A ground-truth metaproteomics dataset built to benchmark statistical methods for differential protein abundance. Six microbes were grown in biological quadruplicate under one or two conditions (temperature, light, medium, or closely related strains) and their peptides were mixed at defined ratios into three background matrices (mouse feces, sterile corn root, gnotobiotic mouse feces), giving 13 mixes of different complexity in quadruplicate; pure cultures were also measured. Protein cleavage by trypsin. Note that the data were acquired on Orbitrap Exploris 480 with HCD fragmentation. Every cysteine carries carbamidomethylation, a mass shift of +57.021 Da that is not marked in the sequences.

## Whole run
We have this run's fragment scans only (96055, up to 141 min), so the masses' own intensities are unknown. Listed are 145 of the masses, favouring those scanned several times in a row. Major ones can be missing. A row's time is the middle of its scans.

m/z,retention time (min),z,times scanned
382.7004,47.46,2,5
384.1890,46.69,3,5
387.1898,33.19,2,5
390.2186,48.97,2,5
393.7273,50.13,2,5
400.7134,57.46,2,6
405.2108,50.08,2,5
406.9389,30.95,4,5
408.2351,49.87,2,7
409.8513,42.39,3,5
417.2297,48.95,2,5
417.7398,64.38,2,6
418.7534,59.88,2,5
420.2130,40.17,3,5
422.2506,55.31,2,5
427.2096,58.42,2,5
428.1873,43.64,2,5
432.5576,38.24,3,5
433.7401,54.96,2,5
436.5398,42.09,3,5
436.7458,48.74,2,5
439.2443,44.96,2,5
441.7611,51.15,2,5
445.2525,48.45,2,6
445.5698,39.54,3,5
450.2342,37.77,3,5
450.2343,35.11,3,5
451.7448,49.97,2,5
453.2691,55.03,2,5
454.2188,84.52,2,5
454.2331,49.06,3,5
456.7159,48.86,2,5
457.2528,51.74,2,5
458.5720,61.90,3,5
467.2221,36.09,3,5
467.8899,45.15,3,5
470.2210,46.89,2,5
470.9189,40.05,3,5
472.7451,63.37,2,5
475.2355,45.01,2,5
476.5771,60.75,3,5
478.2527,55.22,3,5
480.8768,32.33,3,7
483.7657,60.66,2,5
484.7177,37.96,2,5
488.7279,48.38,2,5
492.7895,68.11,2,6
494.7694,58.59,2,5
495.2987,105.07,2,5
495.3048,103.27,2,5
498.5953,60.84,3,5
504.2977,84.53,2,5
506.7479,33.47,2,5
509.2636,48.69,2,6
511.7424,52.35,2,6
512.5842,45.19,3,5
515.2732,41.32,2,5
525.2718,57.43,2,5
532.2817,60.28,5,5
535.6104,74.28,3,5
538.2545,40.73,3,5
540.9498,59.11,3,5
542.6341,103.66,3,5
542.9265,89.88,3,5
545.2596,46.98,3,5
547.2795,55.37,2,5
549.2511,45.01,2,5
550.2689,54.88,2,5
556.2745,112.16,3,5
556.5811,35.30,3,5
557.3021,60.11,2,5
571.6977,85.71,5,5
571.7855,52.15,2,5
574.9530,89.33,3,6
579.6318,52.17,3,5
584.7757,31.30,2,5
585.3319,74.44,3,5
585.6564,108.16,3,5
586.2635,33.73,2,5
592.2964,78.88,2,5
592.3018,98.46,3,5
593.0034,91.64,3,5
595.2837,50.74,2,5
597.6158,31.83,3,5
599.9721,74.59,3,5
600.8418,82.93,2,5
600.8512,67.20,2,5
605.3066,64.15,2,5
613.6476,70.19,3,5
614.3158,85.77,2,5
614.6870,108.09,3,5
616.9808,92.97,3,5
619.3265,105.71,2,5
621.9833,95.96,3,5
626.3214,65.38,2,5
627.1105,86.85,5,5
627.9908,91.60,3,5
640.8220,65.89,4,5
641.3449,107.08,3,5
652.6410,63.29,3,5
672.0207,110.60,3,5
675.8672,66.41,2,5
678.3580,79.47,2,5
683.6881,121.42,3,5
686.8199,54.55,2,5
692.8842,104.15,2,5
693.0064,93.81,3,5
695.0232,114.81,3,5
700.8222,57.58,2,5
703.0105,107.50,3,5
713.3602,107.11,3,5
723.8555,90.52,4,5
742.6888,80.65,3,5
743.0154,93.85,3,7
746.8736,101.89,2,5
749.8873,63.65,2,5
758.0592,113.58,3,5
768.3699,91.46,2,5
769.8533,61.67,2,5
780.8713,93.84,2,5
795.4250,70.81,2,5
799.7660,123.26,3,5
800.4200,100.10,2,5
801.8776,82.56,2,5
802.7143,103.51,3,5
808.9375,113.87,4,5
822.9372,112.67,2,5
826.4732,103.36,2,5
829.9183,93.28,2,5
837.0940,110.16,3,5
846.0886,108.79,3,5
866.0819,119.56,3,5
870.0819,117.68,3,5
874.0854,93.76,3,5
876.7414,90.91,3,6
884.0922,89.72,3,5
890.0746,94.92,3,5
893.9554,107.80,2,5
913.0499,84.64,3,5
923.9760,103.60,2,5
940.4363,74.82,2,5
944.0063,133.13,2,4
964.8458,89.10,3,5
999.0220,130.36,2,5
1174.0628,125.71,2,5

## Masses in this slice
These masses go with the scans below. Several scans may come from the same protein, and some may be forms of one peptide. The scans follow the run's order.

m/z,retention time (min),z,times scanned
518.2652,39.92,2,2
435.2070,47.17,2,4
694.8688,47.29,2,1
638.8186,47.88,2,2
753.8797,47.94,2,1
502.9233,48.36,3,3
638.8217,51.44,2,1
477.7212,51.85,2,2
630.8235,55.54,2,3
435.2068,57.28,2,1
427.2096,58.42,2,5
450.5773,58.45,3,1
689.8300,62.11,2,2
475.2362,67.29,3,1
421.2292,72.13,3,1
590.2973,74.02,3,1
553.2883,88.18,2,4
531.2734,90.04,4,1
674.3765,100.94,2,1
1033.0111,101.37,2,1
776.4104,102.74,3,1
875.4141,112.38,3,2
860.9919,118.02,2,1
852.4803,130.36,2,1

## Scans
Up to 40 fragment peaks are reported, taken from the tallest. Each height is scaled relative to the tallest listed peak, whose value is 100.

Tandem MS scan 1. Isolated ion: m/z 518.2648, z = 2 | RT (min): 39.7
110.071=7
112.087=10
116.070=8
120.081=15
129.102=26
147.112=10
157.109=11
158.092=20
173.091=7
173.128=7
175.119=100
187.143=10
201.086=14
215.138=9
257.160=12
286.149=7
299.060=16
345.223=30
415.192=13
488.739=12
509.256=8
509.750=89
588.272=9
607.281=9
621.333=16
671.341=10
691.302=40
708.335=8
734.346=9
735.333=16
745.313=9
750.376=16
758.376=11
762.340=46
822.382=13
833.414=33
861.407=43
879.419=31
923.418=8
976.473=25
Interpretation: REEFEAVR
Reliability: confident, 99%
Assignments: imm R-NH3 = 112.087, imm F = 120.081, y1-H2O = 157.109, y1-NH3 = 158.092, int EA-CO = 173.091, y1 = 175.119, int EA = 201.086, y2-NH3 = 257.160, b2 = 286.149, y3 = 345.223, b3 = 415.192, precursor-H2O++ = 509.256, precursor-NH3++ = 509.750, y5 = 621.333, b5 = 691.302, a6 = 734.346, b6-NH3 = 745.313, y6 = 750.376, b6 = 762.340, a7 = 833.414, b7 = 861.407, y7 = 879.419

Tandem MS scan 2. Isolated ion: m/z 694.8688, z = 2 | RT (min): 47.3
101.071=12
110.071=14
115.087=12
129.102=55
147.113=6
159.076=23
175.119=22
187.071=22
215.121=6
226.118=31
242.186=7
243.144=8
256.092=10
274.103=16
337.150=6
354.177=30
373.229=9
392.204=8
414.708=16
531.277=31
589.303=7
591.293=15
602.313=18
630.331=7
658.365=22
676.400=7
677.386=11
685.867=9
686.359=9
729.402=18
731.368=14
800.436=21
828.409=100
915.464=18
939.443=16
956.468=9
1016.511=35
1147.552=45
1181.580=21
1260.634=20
Interpretation: KLMTDAAGAAQGVR
Reliability: confident, 99%
Assignments: imm Q = 101.071, y1 = 175.119, b2 = 242.186, b3 = 373.229, b5 = 589.303, y7 = 658.365, precursor-H2O++ = 685.867, precursor-NH3++ = 686.359, y8 = 729.402, y9 = 800.436, y10 = 915.464, y11 = 1016.511, y12 = 1147.552, y13 = 1260.634

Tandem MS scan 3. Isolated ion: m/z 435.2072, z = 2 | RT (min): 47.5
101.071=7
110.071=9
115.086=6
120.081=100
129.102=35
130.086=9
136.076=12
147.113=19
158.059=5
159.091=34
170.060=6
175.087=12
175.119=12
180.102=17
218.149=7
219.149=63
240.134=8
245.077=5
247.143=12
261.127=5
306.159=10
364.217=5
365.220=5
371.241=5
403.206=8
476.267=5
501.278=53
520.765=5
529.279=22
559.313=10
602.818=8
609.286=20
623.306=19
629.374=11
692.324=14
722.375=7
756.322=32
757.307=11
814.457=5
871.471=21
Interpretation: IM[Oxidation]DEFAK
Reliability: confident, 99%
Assignments: imm F = 120.081, y1-H2O = 129.102, y1-NH3 = 130.086, y1 = 147.113, y2 = 218.149, b2 = 261.127, y3 = 365.220, precursor-CH4SO++ = 403.206, y5 = 609.286, y6-CH4SO = 692.324, y6 = 756.322
Likely also present: VFWGGQKPTQR [z=3] - y1 = 175.119, b2 = 247.143, y4 = 501.278, y5 = 629.374, y7 = 814.457, y8 = 871.471

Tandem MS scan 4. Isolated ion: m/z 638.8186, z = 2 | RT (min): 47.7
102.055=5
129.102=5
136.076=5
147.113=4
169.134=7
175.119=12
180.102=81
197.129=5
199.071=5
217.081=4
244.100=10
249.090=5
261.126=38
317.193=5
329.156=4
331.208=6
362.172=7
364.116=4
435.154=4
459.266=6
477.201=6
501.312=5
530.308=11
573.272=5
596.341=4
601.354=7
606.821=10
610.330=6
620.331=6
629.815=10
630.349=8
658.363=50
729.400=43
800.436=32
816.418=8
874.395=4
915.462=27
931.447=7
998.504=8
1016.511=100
Compared with scan 2, the neutral mass is about 112.10 Da lighter. Recurring here: that scan's y1, y7, y8, y9, y10 and y11. Moved by the same mass: that scan's b3 to 261.126 (b2 here), b5 to 477.201 (b4 here).
Interpretation: LM[Oxidation]TDAAGAAQGVR
Reliability: confident, 99%
Assignments: y1 = 175.119, b2-CH4SO = 197.129, int M[Oxidation]T = 249.090, b2 = 261.126, y3 = 331.208, b3 = 362.172, int M[Oxidation]TD = 364.116, int M[Oxidation]TDA = 435.154, y4 = 459.266, b4 = 477.201, y5 = 530.308, y12-H2O++ = 573.272, precursor-CH4SO++ = 606.821, precursor-H2O++ = 629.815, y7 = 658.363, y8 = 729.400, y9 = 800.436, y10 = 915.462, y11-H2O = 998.504, y11 = 1016.511
Likely also present: ESEDGEEALAAR [z=2] - b2 = 217.081, y3 = 317.193, y5 = 501.312, y8 = 816.418, y9 = 931.447

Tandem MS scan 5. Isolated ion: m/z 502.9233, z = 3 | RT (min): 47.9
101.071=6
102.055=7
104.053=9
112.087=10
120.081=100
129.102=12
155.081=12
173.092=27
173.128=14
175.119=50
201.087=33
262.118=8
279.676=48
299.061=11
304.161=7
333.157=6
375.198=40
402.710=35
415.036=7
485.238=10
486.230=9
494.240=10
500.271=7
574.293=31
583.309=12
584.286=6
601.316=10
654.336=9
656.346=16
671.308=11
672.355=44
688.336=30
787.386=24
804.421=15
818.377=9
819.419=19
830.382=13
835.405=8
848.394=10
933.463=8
Interpretation: KEIETAFNAQAER
Reliability: confident, 99%
Assignments: imm Q = 101.071, imm E = 102.055, imm R-NH3 = 112.087, imm F = 120.081, int TA-H2O = 155.081, int TA = 173.092, y1 = 175.119, int AE = 201.087, int FN = 262.118, y2 = 304.161, int AFN = 333.157, y3 = 375.198, y4-NH3 = 486.230, b9-NH3++ = 494.240, b4 = 500.271, y5 = 574.293, b5-H2O = 583.309, b5-NH3 = 584.286, b5 = 601.316, y6-NH3 = 671.308, b6 = 672.355, y6 = 688.336, y7-NH3 = 818.377, b7 = 819.419, y7 = 835.405, b8 = 933.463

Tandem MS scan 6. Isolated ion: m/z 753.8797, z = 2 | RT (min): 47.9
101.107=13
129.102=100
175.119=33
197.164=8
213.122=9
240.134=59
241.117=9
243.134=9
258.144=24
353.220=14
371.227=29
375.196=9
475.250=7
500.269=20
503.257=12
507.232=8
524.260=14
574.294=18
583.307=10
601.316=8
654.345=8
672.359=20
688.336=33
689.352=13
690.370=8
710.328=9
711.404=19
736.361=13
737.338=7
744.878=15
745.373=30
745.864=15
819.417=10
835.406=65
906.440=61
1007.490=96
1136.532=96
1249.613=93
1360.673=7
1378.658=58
Same neutral mass as scan 5, at another charge and at about the same time. The peaks in common include scan 5's b5, b6, b7, y1, y3, y5, y6 and y7.
Interpretation: KEIETAFNAQAER
Reliability: confident, 99%
Assignments: a1 = 101.107, y1 = 175.119, b2-H2O = 240.134, b2-NH3 = 241.117, int EI = 243.134, b2 = 258.144, b3-H2O = 353.220, b3 = 371.227, y3 = 375.196, b4 = 500.269, y4 = 503.257, y5 = 574.294, b5-H2O = 583.307, b5 = 601.316, b6-H2O = 654.345, b6 = 672.359, y6 = 688.336, precursor-H2O++ = 744.878, precursor-NH3++ = 745.373, b7 = 819.417, y7 = 835.406, y8 = 906.440, y9 = 1007.490, y10 = 1136.532, y11 = 1249.613, y12 = 1378.658

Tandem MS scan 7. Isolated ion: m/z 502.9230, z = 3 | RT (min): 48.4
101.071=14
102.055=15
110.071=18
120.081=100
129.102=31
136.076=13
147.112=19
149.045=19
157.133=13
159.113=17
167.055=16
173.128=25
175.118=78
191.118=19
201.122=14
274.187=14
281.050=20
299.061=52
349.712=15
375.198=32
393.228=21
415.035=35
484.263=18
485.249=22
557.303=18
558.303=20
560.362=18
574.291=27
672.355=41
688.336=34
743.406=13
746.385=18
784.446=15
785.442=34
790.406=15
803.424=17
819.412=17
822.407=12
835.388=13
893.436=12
The same precursor as scan 5 and at about the same time. Shared peaks include that scan's b6, y1, y3, y5 and y6.
Interpretation: KEIETAFNAQAER
Reliability: fairly confident, 90%
Assignments: imm Q = 101.071, imm E = 102.055, imm F = 120.081, y1 = 175.118, y3 = 375.198, y4-H2O = 485.249, y5 = 574.291, b6 = 672.355, y6 = 688.336

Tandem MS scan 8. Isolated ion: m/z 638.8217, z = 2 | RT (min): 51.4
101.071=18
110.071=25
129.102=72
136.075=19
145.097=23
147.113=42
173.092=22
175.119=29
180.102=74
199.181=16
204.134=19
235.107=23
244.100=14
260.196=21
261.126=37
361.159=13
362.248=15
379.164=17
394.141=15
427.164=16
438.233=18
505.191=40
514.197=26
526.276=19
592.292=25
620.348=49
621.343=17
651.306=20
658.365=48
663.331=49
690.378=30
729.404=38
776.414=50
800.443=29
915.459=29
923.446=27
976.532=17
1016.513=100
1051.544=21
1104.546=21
The same precursor as scan 4, but 4 min later. The peaks in common include scan 4's b2, y1, y7, y8, y9, y10 and y11.
Interpretation: LM[Oxidation]TDAAGAAQGVR
Reliability: confident, 99%
Assignments: imm Q = 101.071, y1 = 175.119, b2 = 261.126, y7 = 658.365, y8 = 729.404, y9 = 800.443, y10 = 915.459, y11 = 1016.513
Likely also present: DFNHDSHSSILATDQTK [z=3] - y1 = 147.113, y5 = 592.292, y6 = 663.331, y7 = 776.414, y9 = 976.532

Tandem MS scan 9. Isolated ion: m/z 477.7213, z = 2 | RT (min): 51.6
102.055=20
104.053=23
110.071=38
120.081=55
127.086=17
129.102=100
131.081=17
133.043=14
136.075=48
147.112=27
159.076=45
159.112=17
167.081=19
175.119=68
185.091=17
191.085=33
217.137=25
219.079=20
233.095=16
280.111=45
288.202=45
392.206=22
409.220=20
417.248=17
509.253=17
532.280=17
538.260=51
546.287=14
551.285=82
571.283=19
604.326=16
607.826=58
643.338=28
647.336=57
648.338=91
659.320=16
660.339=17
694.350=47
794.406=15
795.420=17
Interpretation: CFTEIER
Reliability: fairly confident, 95%
Assignments: imm E = 102.055, imm F = 120.081, a1 = 133.043, y1 = 175.119, a2 = 280.111, y3 = 417.248, y4 = 546.287, y5 = 647.336, y6 = 794.406

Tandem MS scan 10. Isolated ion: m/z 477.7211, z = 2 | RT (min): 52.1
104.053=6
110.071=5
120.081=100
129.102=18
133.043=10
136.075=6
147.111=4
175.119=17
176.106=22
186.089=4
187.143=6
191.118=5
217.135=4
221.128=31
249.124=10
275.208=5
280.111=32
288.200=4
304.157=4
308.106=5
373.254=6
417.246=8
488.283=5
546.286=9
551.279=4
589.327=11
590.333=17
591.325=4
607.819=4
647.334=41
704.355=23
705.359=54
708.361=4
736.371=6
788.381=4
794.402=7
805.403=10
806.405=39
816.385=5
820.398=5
Same precursor as scan 9 and at about the same time. Shared peaks include scan 9's y1, y3, y4, y5 and y6.
Interpretation: CFTEIER
Reliability: confident, 99%
Assignments: imm F = 120.081, a1 = 133.043, y1 = 175.119, a2 = 280.111, y2 = 304.157, b2 = 308.106, y3 = 417.246, y4 = 546.286, y5 = 647.334, y6 = 794.402
Likely also present: FTDTDVVR [z=2] - b2 = 249.124, y3 = 373.254, y4 = 488.283, y5 = 589.327, y6 = 704.355, y7 = 805.403

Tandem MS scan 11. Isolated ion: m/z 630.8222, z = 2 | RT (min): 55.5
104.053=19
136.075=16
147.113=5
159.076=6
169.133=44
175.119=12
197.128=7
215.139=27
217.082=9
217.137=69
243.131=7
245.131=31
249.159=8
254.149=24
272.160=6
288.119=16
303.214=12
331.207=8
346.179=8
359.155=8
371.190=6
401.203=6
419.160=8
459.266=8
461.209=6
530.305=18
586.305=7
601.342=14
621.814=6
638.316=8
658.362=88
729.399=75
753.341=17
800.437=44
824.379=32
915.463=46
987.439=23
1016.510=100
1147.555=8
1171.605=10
Compared with scan 4, the neutral mass is about 15.99 Da lighter. Shared peaks include that scan's y3, y4, y5, y7, y8, y9, y10 and y11. Shifted by that mass: that scan's b2 to 245.131, b3 to 346.179, b4 to 461.209.
Interpretation: LMTDAAGAAQGVR
Reliability: confident, 99%
Assignments: imm M = 104.053, y1 = 175.119, int TD = 217.082, a2 = 217.137, b2 = 245.131, int TDA = 288.119, y3 = 331.207, b3 = 346.179, int TDAA = 359.155, int MTDA = 419.160, y4 = 459.266, b4 = 461.209, y5 = 530.305, y6 = 601.342, precursor-H2O++ = 621.814, y7 = 658.362, y8 = 729.399, y9 = 800.437, y10 = 915.463, y11 = 1016.510, y12 = 1147.555

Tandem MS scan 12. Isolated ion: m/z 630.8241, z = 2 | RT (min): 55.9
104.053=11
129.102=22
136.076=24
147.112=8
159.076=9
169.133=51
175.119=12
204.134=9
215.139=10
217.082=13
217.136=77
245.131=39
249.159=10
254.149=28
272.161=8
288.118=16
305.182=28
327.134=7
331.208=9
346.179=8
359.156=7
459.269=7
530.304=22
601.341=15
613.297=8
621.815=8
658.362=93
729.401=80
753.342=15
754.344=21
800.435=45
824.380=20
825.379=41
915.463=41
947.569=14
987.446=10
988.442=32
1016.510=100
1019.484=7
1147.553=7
The same precursor as scan 11 and at about the same time. The peaks in common include that scan's y5, y6, y7, y8, y9, y10, y11 and y12.
Interpretation: LMTDAAGAAQGVR
Reliability: confident, 99%
Assignments: imm M = 104.053, y1 = 175.119, int TD = 217.082, a2 = 217.136, b2 = 245.131, int TDA = 288.118, y3 = 331.208, b3 = 346.179, int TDAA = 359.156, y4 = 459.269, y5 = 530.304, y6 = 601.341, precursor-H2O++ = 621.815, y7 = 658.362, y8 = 729.401, y9 = 800.435, y10 = 915.463, b11 = 987.446, y11 = 1016.510, y12 = 1147.553

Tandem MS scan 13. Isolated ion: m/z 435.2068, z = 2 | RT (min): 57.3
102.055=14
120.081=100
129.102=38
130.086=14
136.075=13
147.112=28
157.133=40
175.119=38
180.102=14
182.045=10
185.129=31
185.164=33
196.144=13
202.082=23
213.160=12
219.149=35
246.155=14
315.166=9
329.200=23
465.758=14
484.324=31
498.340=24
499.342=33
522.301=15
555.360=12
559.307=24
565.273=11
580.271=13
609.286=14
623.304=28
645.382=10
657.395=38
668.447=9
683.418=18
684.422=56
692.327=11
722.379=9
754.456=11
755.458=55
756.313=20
Same precursor as scan 3, but 10 min later. The peaks in common include that scan's y1, y5 and y6.
Interpretation: IM[Oxidation]DEFAK
Reliability: confident, 98%
Assignments: imm E = 102.055, imm F = 120.081, y1-H2O = 129.102, y1-NH3 = 130.086, y1 = 147.112, y5 = 609.286, y6-CH4SO = 692.327, y6 = 756.313

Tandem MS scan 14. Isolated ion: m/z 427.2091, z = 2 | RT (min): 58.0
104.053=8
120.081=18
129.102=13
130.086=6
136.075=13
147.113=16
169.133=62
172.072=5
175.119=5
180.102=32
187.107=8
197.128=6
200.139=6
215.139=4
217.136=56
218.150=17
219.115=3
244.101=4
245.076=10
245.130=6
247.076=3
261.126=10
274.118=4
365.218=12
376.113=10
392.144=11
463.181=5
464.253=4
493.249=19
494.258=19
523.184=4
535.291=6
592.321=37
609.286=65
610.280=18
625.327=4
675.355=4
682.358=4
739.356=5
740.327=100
Relative to scan 13, the neutral mass is about 16.00 Da lighter. The peaks in common include scan 13's y1 and y5. Moved by the same mass: that scan's y6 to 740.327.
Interpretation: IMDEFAK
Reliability: confident, 99%
Assignments: imm M = 104.053, imm F = 120.081, y1-H2O = 129.102, y1-NH3 = 130.086, y1 = 147.113, y2-H2O = 200.139, a2 = 217.136, y2 = 218.150, int FA = 219.115, int DE = 245.076, b2 = 245.130, int MD = 247.076, y3 = 365.218, int DEF = 392.144, int DEFA = 463.181, y4 = 494.258, int MDEF = 523.184, y5 = 609.286, y6 = 740.327

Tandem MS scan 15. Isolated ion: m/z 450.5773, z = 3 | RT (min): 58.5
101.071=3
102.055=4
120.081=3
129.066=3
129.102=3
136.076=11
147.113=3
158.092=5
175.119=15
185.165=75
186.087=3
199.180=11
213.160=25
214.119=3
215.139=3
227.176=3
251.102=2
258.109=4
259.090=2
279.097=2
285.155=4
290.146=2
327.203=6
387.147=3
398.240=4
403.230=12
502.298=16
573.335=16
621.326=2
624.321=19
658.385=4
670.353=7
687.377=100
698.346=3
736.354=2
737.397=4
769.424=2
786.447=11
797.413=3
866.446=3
Interpretation: ILGAEELPTNHR
Reliability: fairly confident, 90%
Assignments: imm E = 102.055, y1-NH3 = 158.092, y1 = 175.119, a2 = 199.180, b2 = 227.176, y5 = 624.321, y6 = 737.397, y7 = 866.446

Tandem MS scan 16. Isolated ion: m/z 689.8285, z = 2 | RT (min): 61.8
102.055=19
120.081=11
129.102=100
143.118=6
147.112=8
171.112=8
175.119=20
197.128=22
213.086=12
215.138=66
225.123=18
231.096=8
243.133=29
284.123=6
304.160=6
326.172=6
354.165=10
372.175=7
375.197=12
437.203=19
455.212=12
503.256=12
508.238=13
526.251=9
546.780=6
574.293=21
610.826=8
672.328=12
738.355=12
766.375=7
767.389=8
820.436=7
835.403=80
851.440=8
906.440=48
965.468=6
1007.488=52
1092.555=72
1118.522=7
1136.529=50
Against scan 6, the neutral mass is about 128.10 Da lighter. Recurring here: that scan's y1, y3, y4, y5, y7, y8, y9 and y10. Moved by the same mass: that scan's b4 to 372.175 (b3 here).
Interpretation: EIETAFNAQAER
Reliability: fairly confident, 90%
Assignments: a1 = 102.055, imm F = 120.081, y1 = 175.119, int ET-H2O = 213.086, a2 = 215.138, b2-H2O = 225.123, int ET = 231.096, b2 = 243.133, y2 = 304.160, b3-H2O = 354.165, b3 = 372.175, y3 = 375.197, b4-H2O = 455.212, y4 = 503.256, b5-H2O = 526.251, y5 = 574.293, y7 = 835.403, y8 = 906.440, y9 = 1007.488, y10-H2O = 1118.522, y10 = 1136.529

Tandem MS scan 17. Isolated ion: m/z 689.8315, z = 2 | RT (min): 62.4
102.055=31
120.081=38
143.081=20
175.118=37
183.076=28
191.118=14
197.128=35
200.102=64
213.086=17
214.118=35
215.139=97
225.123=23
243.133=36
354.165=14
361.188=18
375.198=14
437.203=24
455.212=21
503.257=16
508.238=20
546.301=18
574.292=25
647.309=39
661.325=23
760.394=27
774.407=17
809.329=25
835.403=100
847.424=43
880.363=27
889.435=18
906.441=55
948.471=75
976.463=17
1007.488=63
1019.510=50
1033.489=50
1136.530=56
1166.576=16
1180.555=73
Same precursor as scan 16. Recurring here: scan 16's y1, y3, y4, y5, y7, y8, y9 and y10.
Interpretation: EIETAFNAQAER
Reliability: confident, 99%
Assignments: a1 = 102.055, imm F = 120.081, y1 = 175.118, int AQ = 200.102, a2 = 215.139, b2-H2O = 225.123, b2 = 243.133, b3-H2O = 354.165, y3 = 375.198, b4-H2O = 455.212, y4 = 503.257, y5 = 574.292, y7 = 835.403, y8 = 906.441, y9 = 1007.488, y10 = 1136.530
Likely also present: AAAFATSLSEGQAR [z=2] - b2 = 143.081, b3 = 214.118, b4 = 361.188, y6 = 647.309, y7 = 760.394, y8 = 847.424, y9 = 948.471, y10 = 1019.510, y11 = 1166.576

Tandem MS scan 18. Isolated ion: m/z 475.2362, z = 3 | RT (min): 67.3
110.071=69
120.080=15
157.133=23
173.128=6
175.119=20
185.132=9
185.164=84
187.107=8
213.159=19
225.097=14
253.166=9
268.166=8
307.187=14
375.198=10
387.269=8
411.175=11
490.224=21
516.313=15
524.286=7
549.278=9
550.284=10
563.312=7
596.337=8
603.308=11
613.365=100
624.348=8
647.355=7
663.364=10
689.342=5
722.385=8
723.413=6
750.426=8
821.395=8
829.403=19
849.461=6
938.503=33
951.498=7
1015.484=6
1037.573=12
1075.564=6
Interpretation: ALSHWPEIDAER
Reliability: confident, 99%
Assignments: imm H = 110.071, a2 = 157.133, y1 = 175.119, y3 = 375.198, int SHW = 411.175, y4 = 490.224, y5 = 603.308, b7 = 821.395, y7 = 829.403, y8 = 1015.484
Likely also present: LVLRPQEISNHPEVIR [z=4] - b2 = 213.159, y3 = 387.269, y4 = 516.313, y5 = 613.365, y6 = 750.426, y8 = 951.498

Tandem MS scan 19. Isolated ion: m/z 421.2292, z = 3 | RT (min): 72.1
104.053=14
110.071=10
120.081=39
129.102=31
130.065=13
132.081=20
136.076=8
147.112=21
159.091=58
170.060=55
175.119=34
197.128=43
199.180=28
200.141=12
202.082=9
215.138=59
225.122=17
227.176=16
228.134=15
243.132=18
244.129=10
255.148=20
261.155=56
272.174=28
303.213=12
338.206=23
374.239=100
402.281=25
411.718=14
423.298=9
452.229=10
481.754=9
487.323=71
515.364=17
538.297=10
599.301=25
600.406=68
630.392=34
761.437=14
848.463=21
Interpretation: WLNSMDIVKR
Reliability: confident, 99%
Assignments: imm M = 104.053, imm W = 159.091, y1 = 175.119, a2 = 272.174, y2 = 303.213, y3 = 402.281, y8++ = 481.754, y4 = 515.364, y9++ = 538.297, y5 = 630.392, y6 = 761.437, y7 = 848.463

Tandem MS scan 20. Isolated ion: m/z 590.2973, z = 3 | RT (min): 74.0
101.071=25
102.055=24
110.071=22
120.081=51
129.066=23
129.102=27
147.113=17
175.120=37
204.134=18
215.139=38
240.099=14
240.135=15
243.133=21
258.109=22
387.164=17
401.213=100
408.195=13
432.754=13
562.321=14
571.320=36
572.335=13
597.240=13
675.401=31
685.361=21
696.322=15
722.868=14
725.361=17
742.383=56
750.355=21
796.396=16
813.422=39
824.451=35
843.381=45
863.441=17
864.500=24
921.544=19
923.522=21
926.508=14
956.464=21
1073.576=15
Interpretation: LECGHVFLAGNGLPER
Reliability: confident, 99%
Assignments: int AG-CO = 101.071, imm E = 102.055, imm H = 110.071, imm F = 120.081, int AG = 129.066, y1 = 175.120, a2 = 215.139, b2 = 243.133, y3 = 401.213, y5 = 571.320, b5 = 597.240, y6 = 685.361, y7-NH3 = 725.361, y7 = 742.383, y8-NH3 = 796.396, y8 = 813.422, b7 = 843.381, y9 = 926.508, b8 = 956.464, y10 = 1073.576

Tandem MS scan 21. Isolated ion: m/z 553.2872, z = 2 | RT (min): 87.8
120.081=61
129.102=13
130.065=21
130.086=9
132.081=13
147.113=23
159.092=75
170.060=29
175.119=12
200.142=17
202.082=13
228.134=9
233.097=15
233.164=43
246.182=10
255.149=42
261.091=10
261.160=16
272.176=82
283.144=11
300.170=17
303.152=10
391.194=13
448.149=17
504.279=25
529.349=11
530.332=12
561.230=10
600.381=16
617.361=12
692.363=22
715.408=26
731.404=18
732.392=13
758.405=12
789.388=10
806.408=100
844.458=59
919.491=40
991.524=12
Compared with scan 19, this peptide measures about 156.11 Da lighter. Moved by the same mass: scan 19's y2 to 147.113 (y1 here), y3 to 246.182 (y2 here), y7 to 692.363 (y6 here).
Interpretation: WLNSMDIVK
Reliability: confident, 99%
Assignments: y1-H2O = 129.102, y1-NH3 = 130.086, y1 = 147.113, imm W = 159.092, y2 = 246.182, a2 = 272.176, b2 = 300.170, int NSMD = 448.149, y6 = 692.363, y7-NH3 = 789.388, y7 = 806.408, y8 = 919.491
Likely also present: LFEDAGIIAR [z=2] - y1 = 175.119, b2 = 261.160, y5 = 529.349, y6 = 600.381, y7 = 715.408, y8 = 844.458, y9 = 991.524

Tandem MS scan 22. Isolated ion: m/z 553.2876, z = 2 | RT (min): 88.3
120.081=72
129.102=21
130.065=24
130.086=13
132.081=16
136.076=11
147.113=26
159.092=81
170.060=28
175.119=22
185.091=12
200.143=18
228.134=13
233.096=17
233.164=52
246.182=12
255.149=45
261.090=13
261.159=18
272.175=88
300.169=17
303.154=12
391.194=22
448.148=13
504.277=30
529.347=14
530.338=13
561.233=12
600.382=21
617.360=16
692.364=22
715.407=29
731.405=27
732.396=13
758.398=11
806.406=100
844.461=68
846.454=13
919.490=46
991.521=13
Same precursor as scan 21 and at about the same time. Shared peaks include that scan's b2, y1, y2, y6, y7 and y8.
Interpretation: WLNSMDIVK
Reliability: confident, 99%
Assignments: y1-H2O = 129.102, y1-NH3 = 130.086, y1 = 147.113, imm W = 159.092, y2 = 246.182, a2 = 272.175, b2 = 300.169, int NSMD = 448.148, y6 = 692.364, y7 = 806.406, y8 = 919.490

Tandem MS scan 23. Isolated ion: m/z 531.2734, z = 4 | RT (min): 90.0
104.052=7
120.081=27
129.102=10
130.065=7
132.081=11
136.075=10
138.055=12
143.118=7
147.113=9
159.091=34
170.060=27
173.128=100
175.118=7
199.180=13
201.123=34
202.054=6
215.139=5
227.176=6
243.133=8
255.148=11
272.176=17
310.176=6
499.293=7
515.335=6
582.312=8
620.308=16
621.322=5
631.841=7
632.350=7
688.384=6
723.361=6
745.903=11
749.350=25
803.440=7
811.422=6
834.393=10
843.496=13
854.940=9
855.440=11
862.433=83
Interpretation: WLNSMDIVKREEFEAVR
Reliability: fairly confident, 90%
Assignments: imm M = 104.052, imm F = 120.081, imm W = 159.091, y1 = 175.118, a2 = 272.176, y9++ = 582.312, y10++ = 631.841, y11++ = 688.384, y12++ = 745.903, y13++ = 811.422, y14++ = 854.940, y14++ 13C = 855.440

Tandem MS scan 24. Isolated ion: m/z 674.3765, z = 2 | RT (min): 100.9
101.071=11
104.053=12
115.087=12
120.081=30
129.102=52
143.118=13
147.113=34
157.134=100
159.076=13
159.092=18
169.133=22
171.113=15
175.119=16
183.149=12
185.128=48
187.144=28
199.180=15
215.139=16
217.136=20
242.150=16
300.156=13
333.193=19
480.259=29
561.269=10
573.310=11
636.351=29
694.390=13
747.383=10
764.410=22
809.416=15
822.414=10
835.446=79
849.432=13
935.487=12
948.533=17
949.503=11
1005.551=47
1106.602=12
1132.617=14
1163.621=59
Interpretation: ALGTGIAQGVFWK
Reliability: confident, 99%
Assignments: imm Q = 101.071, imm F = 120.081, y1-H2O = 129.102, int LG-CO = 143.118, y1 = 147.113, a2 = 157.134, int GT = 159.076, imm W = 159.092, int LG = 171.113, b2 = 185.128, b3 = 242.150, y2 = 333.193, y3 = 480.259, y11-H2O++ = 573.310, y5 = 636.351, b8-H2O = 694.390, y6-NH3 = 747.383, y6 = 764.410, y7 = 835.446, y8 = 948.533, y9 = 1005.551, y10 = 1106.602, y11 = 1163.621

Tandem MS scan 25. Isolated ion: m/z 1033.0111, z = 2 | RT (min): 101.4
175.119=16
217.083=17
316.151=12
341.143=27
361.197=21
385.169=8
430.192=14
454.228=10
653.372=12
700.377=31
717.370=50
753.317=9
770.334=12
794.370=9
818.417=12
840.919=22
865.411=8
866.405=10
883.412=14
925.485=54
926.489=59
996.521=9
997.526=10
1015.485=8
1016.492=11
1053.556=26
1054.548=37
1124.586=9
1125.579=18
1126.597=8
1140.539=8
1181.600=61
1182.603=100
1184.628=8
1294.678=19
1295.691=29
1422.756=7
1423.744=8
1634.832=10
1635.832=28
Interpretation: TDVNPDQIGAGAPQPLEWR via the M+1 peak
Reliability: confident, 99%
Assignments: y1 = 175.119, b2 = 217.083, b3 = 316.151, int PDQ = 341.143, y2 = 361.197, b4 = 430.192, int PDQI = 454.228, y5 = 700.377, b7-NH3 = 753.317, b7 = 770.334, b8-H2O = 865.411, b8-NH3 = 866.405, b8 = 883.412, y7 = 925.485, y7 13C = 926.489, y8 = 996.521, y8 13C = 997.526, y9 = 1053.556, y10 = 1124.586, y11 = 1181.600, y11 13C = 1182.603, y12 = 1294.678, y12 13C = 1295.691, y13 = 1422.756, y15 = 1634.832, y15 13C = 1635.832

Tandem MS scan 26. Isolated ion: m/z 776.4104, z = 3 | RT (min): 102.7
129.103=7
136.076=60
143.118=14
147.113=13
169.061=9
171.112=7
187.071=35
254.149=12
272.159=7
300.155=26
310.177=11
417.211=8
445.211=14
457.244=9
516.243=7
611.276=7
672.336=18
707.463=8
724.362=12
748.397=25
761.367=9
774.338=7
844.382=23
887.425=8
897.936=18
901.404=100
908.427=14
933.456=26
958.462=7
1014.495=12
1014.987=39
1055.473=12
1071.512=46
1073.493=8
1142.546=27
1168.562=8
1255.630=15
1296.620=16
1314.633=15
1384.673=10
Interpretation: LRPGALVIADNADLCPEYLAR
Reliability: tentative, 60%
Assignments: imm Y = 136.076, b7 = 707.463, y6 = 748.397, y7 = 908.427

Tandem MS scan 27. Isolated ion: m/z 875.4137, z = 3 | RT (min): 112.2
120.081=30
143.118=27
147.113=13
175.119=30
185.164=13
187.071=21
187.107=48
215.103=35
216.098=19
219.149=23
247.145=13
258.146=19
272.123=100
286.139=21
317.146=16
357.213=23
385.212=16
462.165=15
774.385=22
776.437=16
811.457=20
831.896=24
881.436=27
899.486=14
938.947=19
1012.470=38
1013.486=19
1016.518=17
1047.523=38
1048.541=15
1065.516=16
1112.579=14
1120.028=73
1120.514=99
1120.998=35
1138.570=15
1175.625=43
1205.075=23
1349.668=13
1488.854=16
Interpretation: no reliable match

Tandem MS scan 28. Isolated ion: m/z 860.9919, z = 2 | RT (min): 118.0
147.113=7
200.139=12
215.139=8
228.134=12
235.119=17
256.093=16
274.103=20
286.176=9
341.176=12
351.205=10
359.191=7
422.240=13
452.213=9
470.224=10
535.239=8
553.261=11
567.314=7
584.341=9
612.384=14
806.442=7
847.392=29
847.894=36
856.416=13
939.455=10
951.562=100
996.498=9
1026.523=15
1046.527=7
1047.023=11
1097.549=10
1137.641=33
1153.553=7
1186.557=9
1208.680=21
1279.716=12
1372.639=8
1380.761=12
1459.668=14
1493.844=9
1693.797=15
Interpretation: QVLTAAWPEIPAGIVR
Reliability: confident, 99%
Assignments: a2 = 200.139, int LT = 215.139, b2 = 228.134, int LTA = 286.176, b6-NH3 = 567.314, b6 = 584.341, y6 = 612.384, y9 = 951.562, y10 = 1137.641, y11 = 1208.680, y12 = 1279.716, y13 = 1380.761, y14 = 1493.844
Likely also present: EGSLTTIALPHSWCGYGDVIAGFK [z=3] - y1 = 147.113, b3 = 274.103, y3 = 351.205, y4 = 422.240, y8 = 806.442, y10 = 1026.523, y11 = 1186.557, y12 = 1372.639, y13 = 1459.668

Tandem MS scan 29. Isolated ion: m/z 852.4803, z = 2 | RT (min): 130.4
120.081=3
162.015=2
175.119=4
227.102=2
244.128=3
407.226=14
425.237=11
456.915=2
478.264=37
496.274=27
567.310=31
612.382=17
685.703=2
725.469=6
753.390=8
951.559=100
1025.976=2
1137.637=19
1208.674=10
Against scan 28, the neutral mass is about 17.02 Da lighter. The peaks in common include that scan's y6, y9, y10 and y11. Shifted by that mass: scan 28's b6 to 567.310.
Interpretation: [Gln->pyro-Glu]-QVLTAAWPEIPAGIVR
Reliability: fairly confident, 90%
Assignments: y1 = 175.119, int PE = 227.102, int TAA = 244.128, b4-H2O = 407.226, b4 = 425.237, b5-H2O = 478.264, b5 = 496.274, b6 = 567.310, y6 = 612.382, y7 = 725.469, b7 = 753.390, y9 = 951.559, y10 = 1137.637, y11 = 1208.674

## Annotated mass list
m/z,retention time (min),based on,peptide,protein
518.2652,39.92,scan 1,REEFEAVR,Uncharacterized protein (A0A4Q8Z1Z3)
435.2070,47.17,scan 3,IM[Oxidation]DEFAK,Uncharacterized protein (A0A4Q8Z1Z3)
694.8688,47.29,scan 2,KLMTDAAGAAQGVR,Uncharacterized protein (A0A4Q8Z1Z3)
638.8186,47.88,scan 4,LM[Oxidation]TDAAGAAQGVR,Uncharacterized protein (A0A4Q8Z1Z3)
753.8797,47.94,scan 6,KEIETAFNAQAER,Uncharacterized protein (A0A4Q8Z1Z3)
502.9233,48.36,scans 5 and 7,KEIETAFNAQAER,Uncharacterized protein (A0A4Q8Z1Z3)
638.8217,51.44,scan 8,LM[Oxidation]TDAAGAAQGVR,Uncharacterized protein (A0A4Q8Z1Z3)
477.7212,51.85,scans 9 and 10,CFTEIER,acpS
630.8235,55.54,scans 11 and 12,LMTDAAGAAQGVR,Uncharacterized protein (A0A4Q8Z1Z3)
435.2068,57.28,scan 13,IM[Oxidation]DEFAK,Uncharacterized protein (A0A4Q8Z1Z3)
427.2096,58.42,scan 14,IMDEFAK,Uncharacterized protein (A0A4Q8Z1Z3)
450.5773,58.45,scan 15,ILGAEELPTNHR,MnmC-like methyltransferase domain-containing protein (Q1MD98)
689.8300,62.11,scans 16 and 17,EIETAFNAQAER,Uncharacterized protein (A0A4Q8Z1Z3)
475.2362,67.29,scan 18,ALSHWPEIDAER,MnmC-like methyltransferase domain-containing protein (Q1MD98)
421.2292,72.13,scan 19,WLNSMDIVKR,Uncharacterized protein (A0A4Q8Z1Z3)
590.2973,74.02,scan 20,LECGHVFLAGNGLPER,MnmC-like methyltransferase domain-containing protein (Q1MD98)
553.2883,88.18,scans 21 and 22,WLNSMDIVK,Uncharacterized protein (A0A4Q8Z1Z3)
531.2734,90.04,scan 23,WLNSMDIVKREEFEAVR,Uncharacterized protein (A0A4Q8Z1Z3)
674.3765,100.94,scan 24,ALGTGIAQGVFWK,acpS
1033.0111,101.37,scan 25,TDVNPDQIGAGAPQPLEWR via the M+1 peak,MnmC-like methyltransferase domain-containing protein (Q1MD98)
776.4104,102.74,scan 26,LRPGALVIADNADLCPEYLAR (uncertain),"Methyltransferase (Q1MF04), if the peptide is right"
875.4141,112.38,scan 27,unknown,-
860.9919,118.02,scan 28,QVLTAAWPEIPAGIVR,MnmC-like methyltransferase domain-containing protein (Q1MD98)
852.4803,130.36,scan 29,[Gln->pyro-Glu]-QVLTAAWPEIPAGIVR,MnmC-like methyltransferase domain-containing protein (Q1MD98)

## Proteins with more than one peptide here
- Scans 1, 2, 3, 4, 5, 6, 7, 8, 11, 12, 13, 14, 16, 17, 19, 21, 22 and 23: 9 peptides of Uncharacterized protein (B5P46_17200, A0A4Q8Z1Z3, Rhizobium leguminosarum). These scans cover residues 8-57 of its 86 residues.
- Scans 9, 10 and 24: 2 peptides of Holo-[acyl-carrier-protein] synthase (acpS, Q1MJ56, Rhizobium johnstonii). These scans cover residues 30-36 and 62-74 of its 134 residues.
- Scans 15, 18, 20, 25, 28 and 29: 5 peptides of MnmC-like methyltransferase domain-containing protein (RL3590, Q1MD98, Rhizobium johnstonii). These scans cover residues 2-20, 42-57, 112-139 and 239-250 of its 252 residues.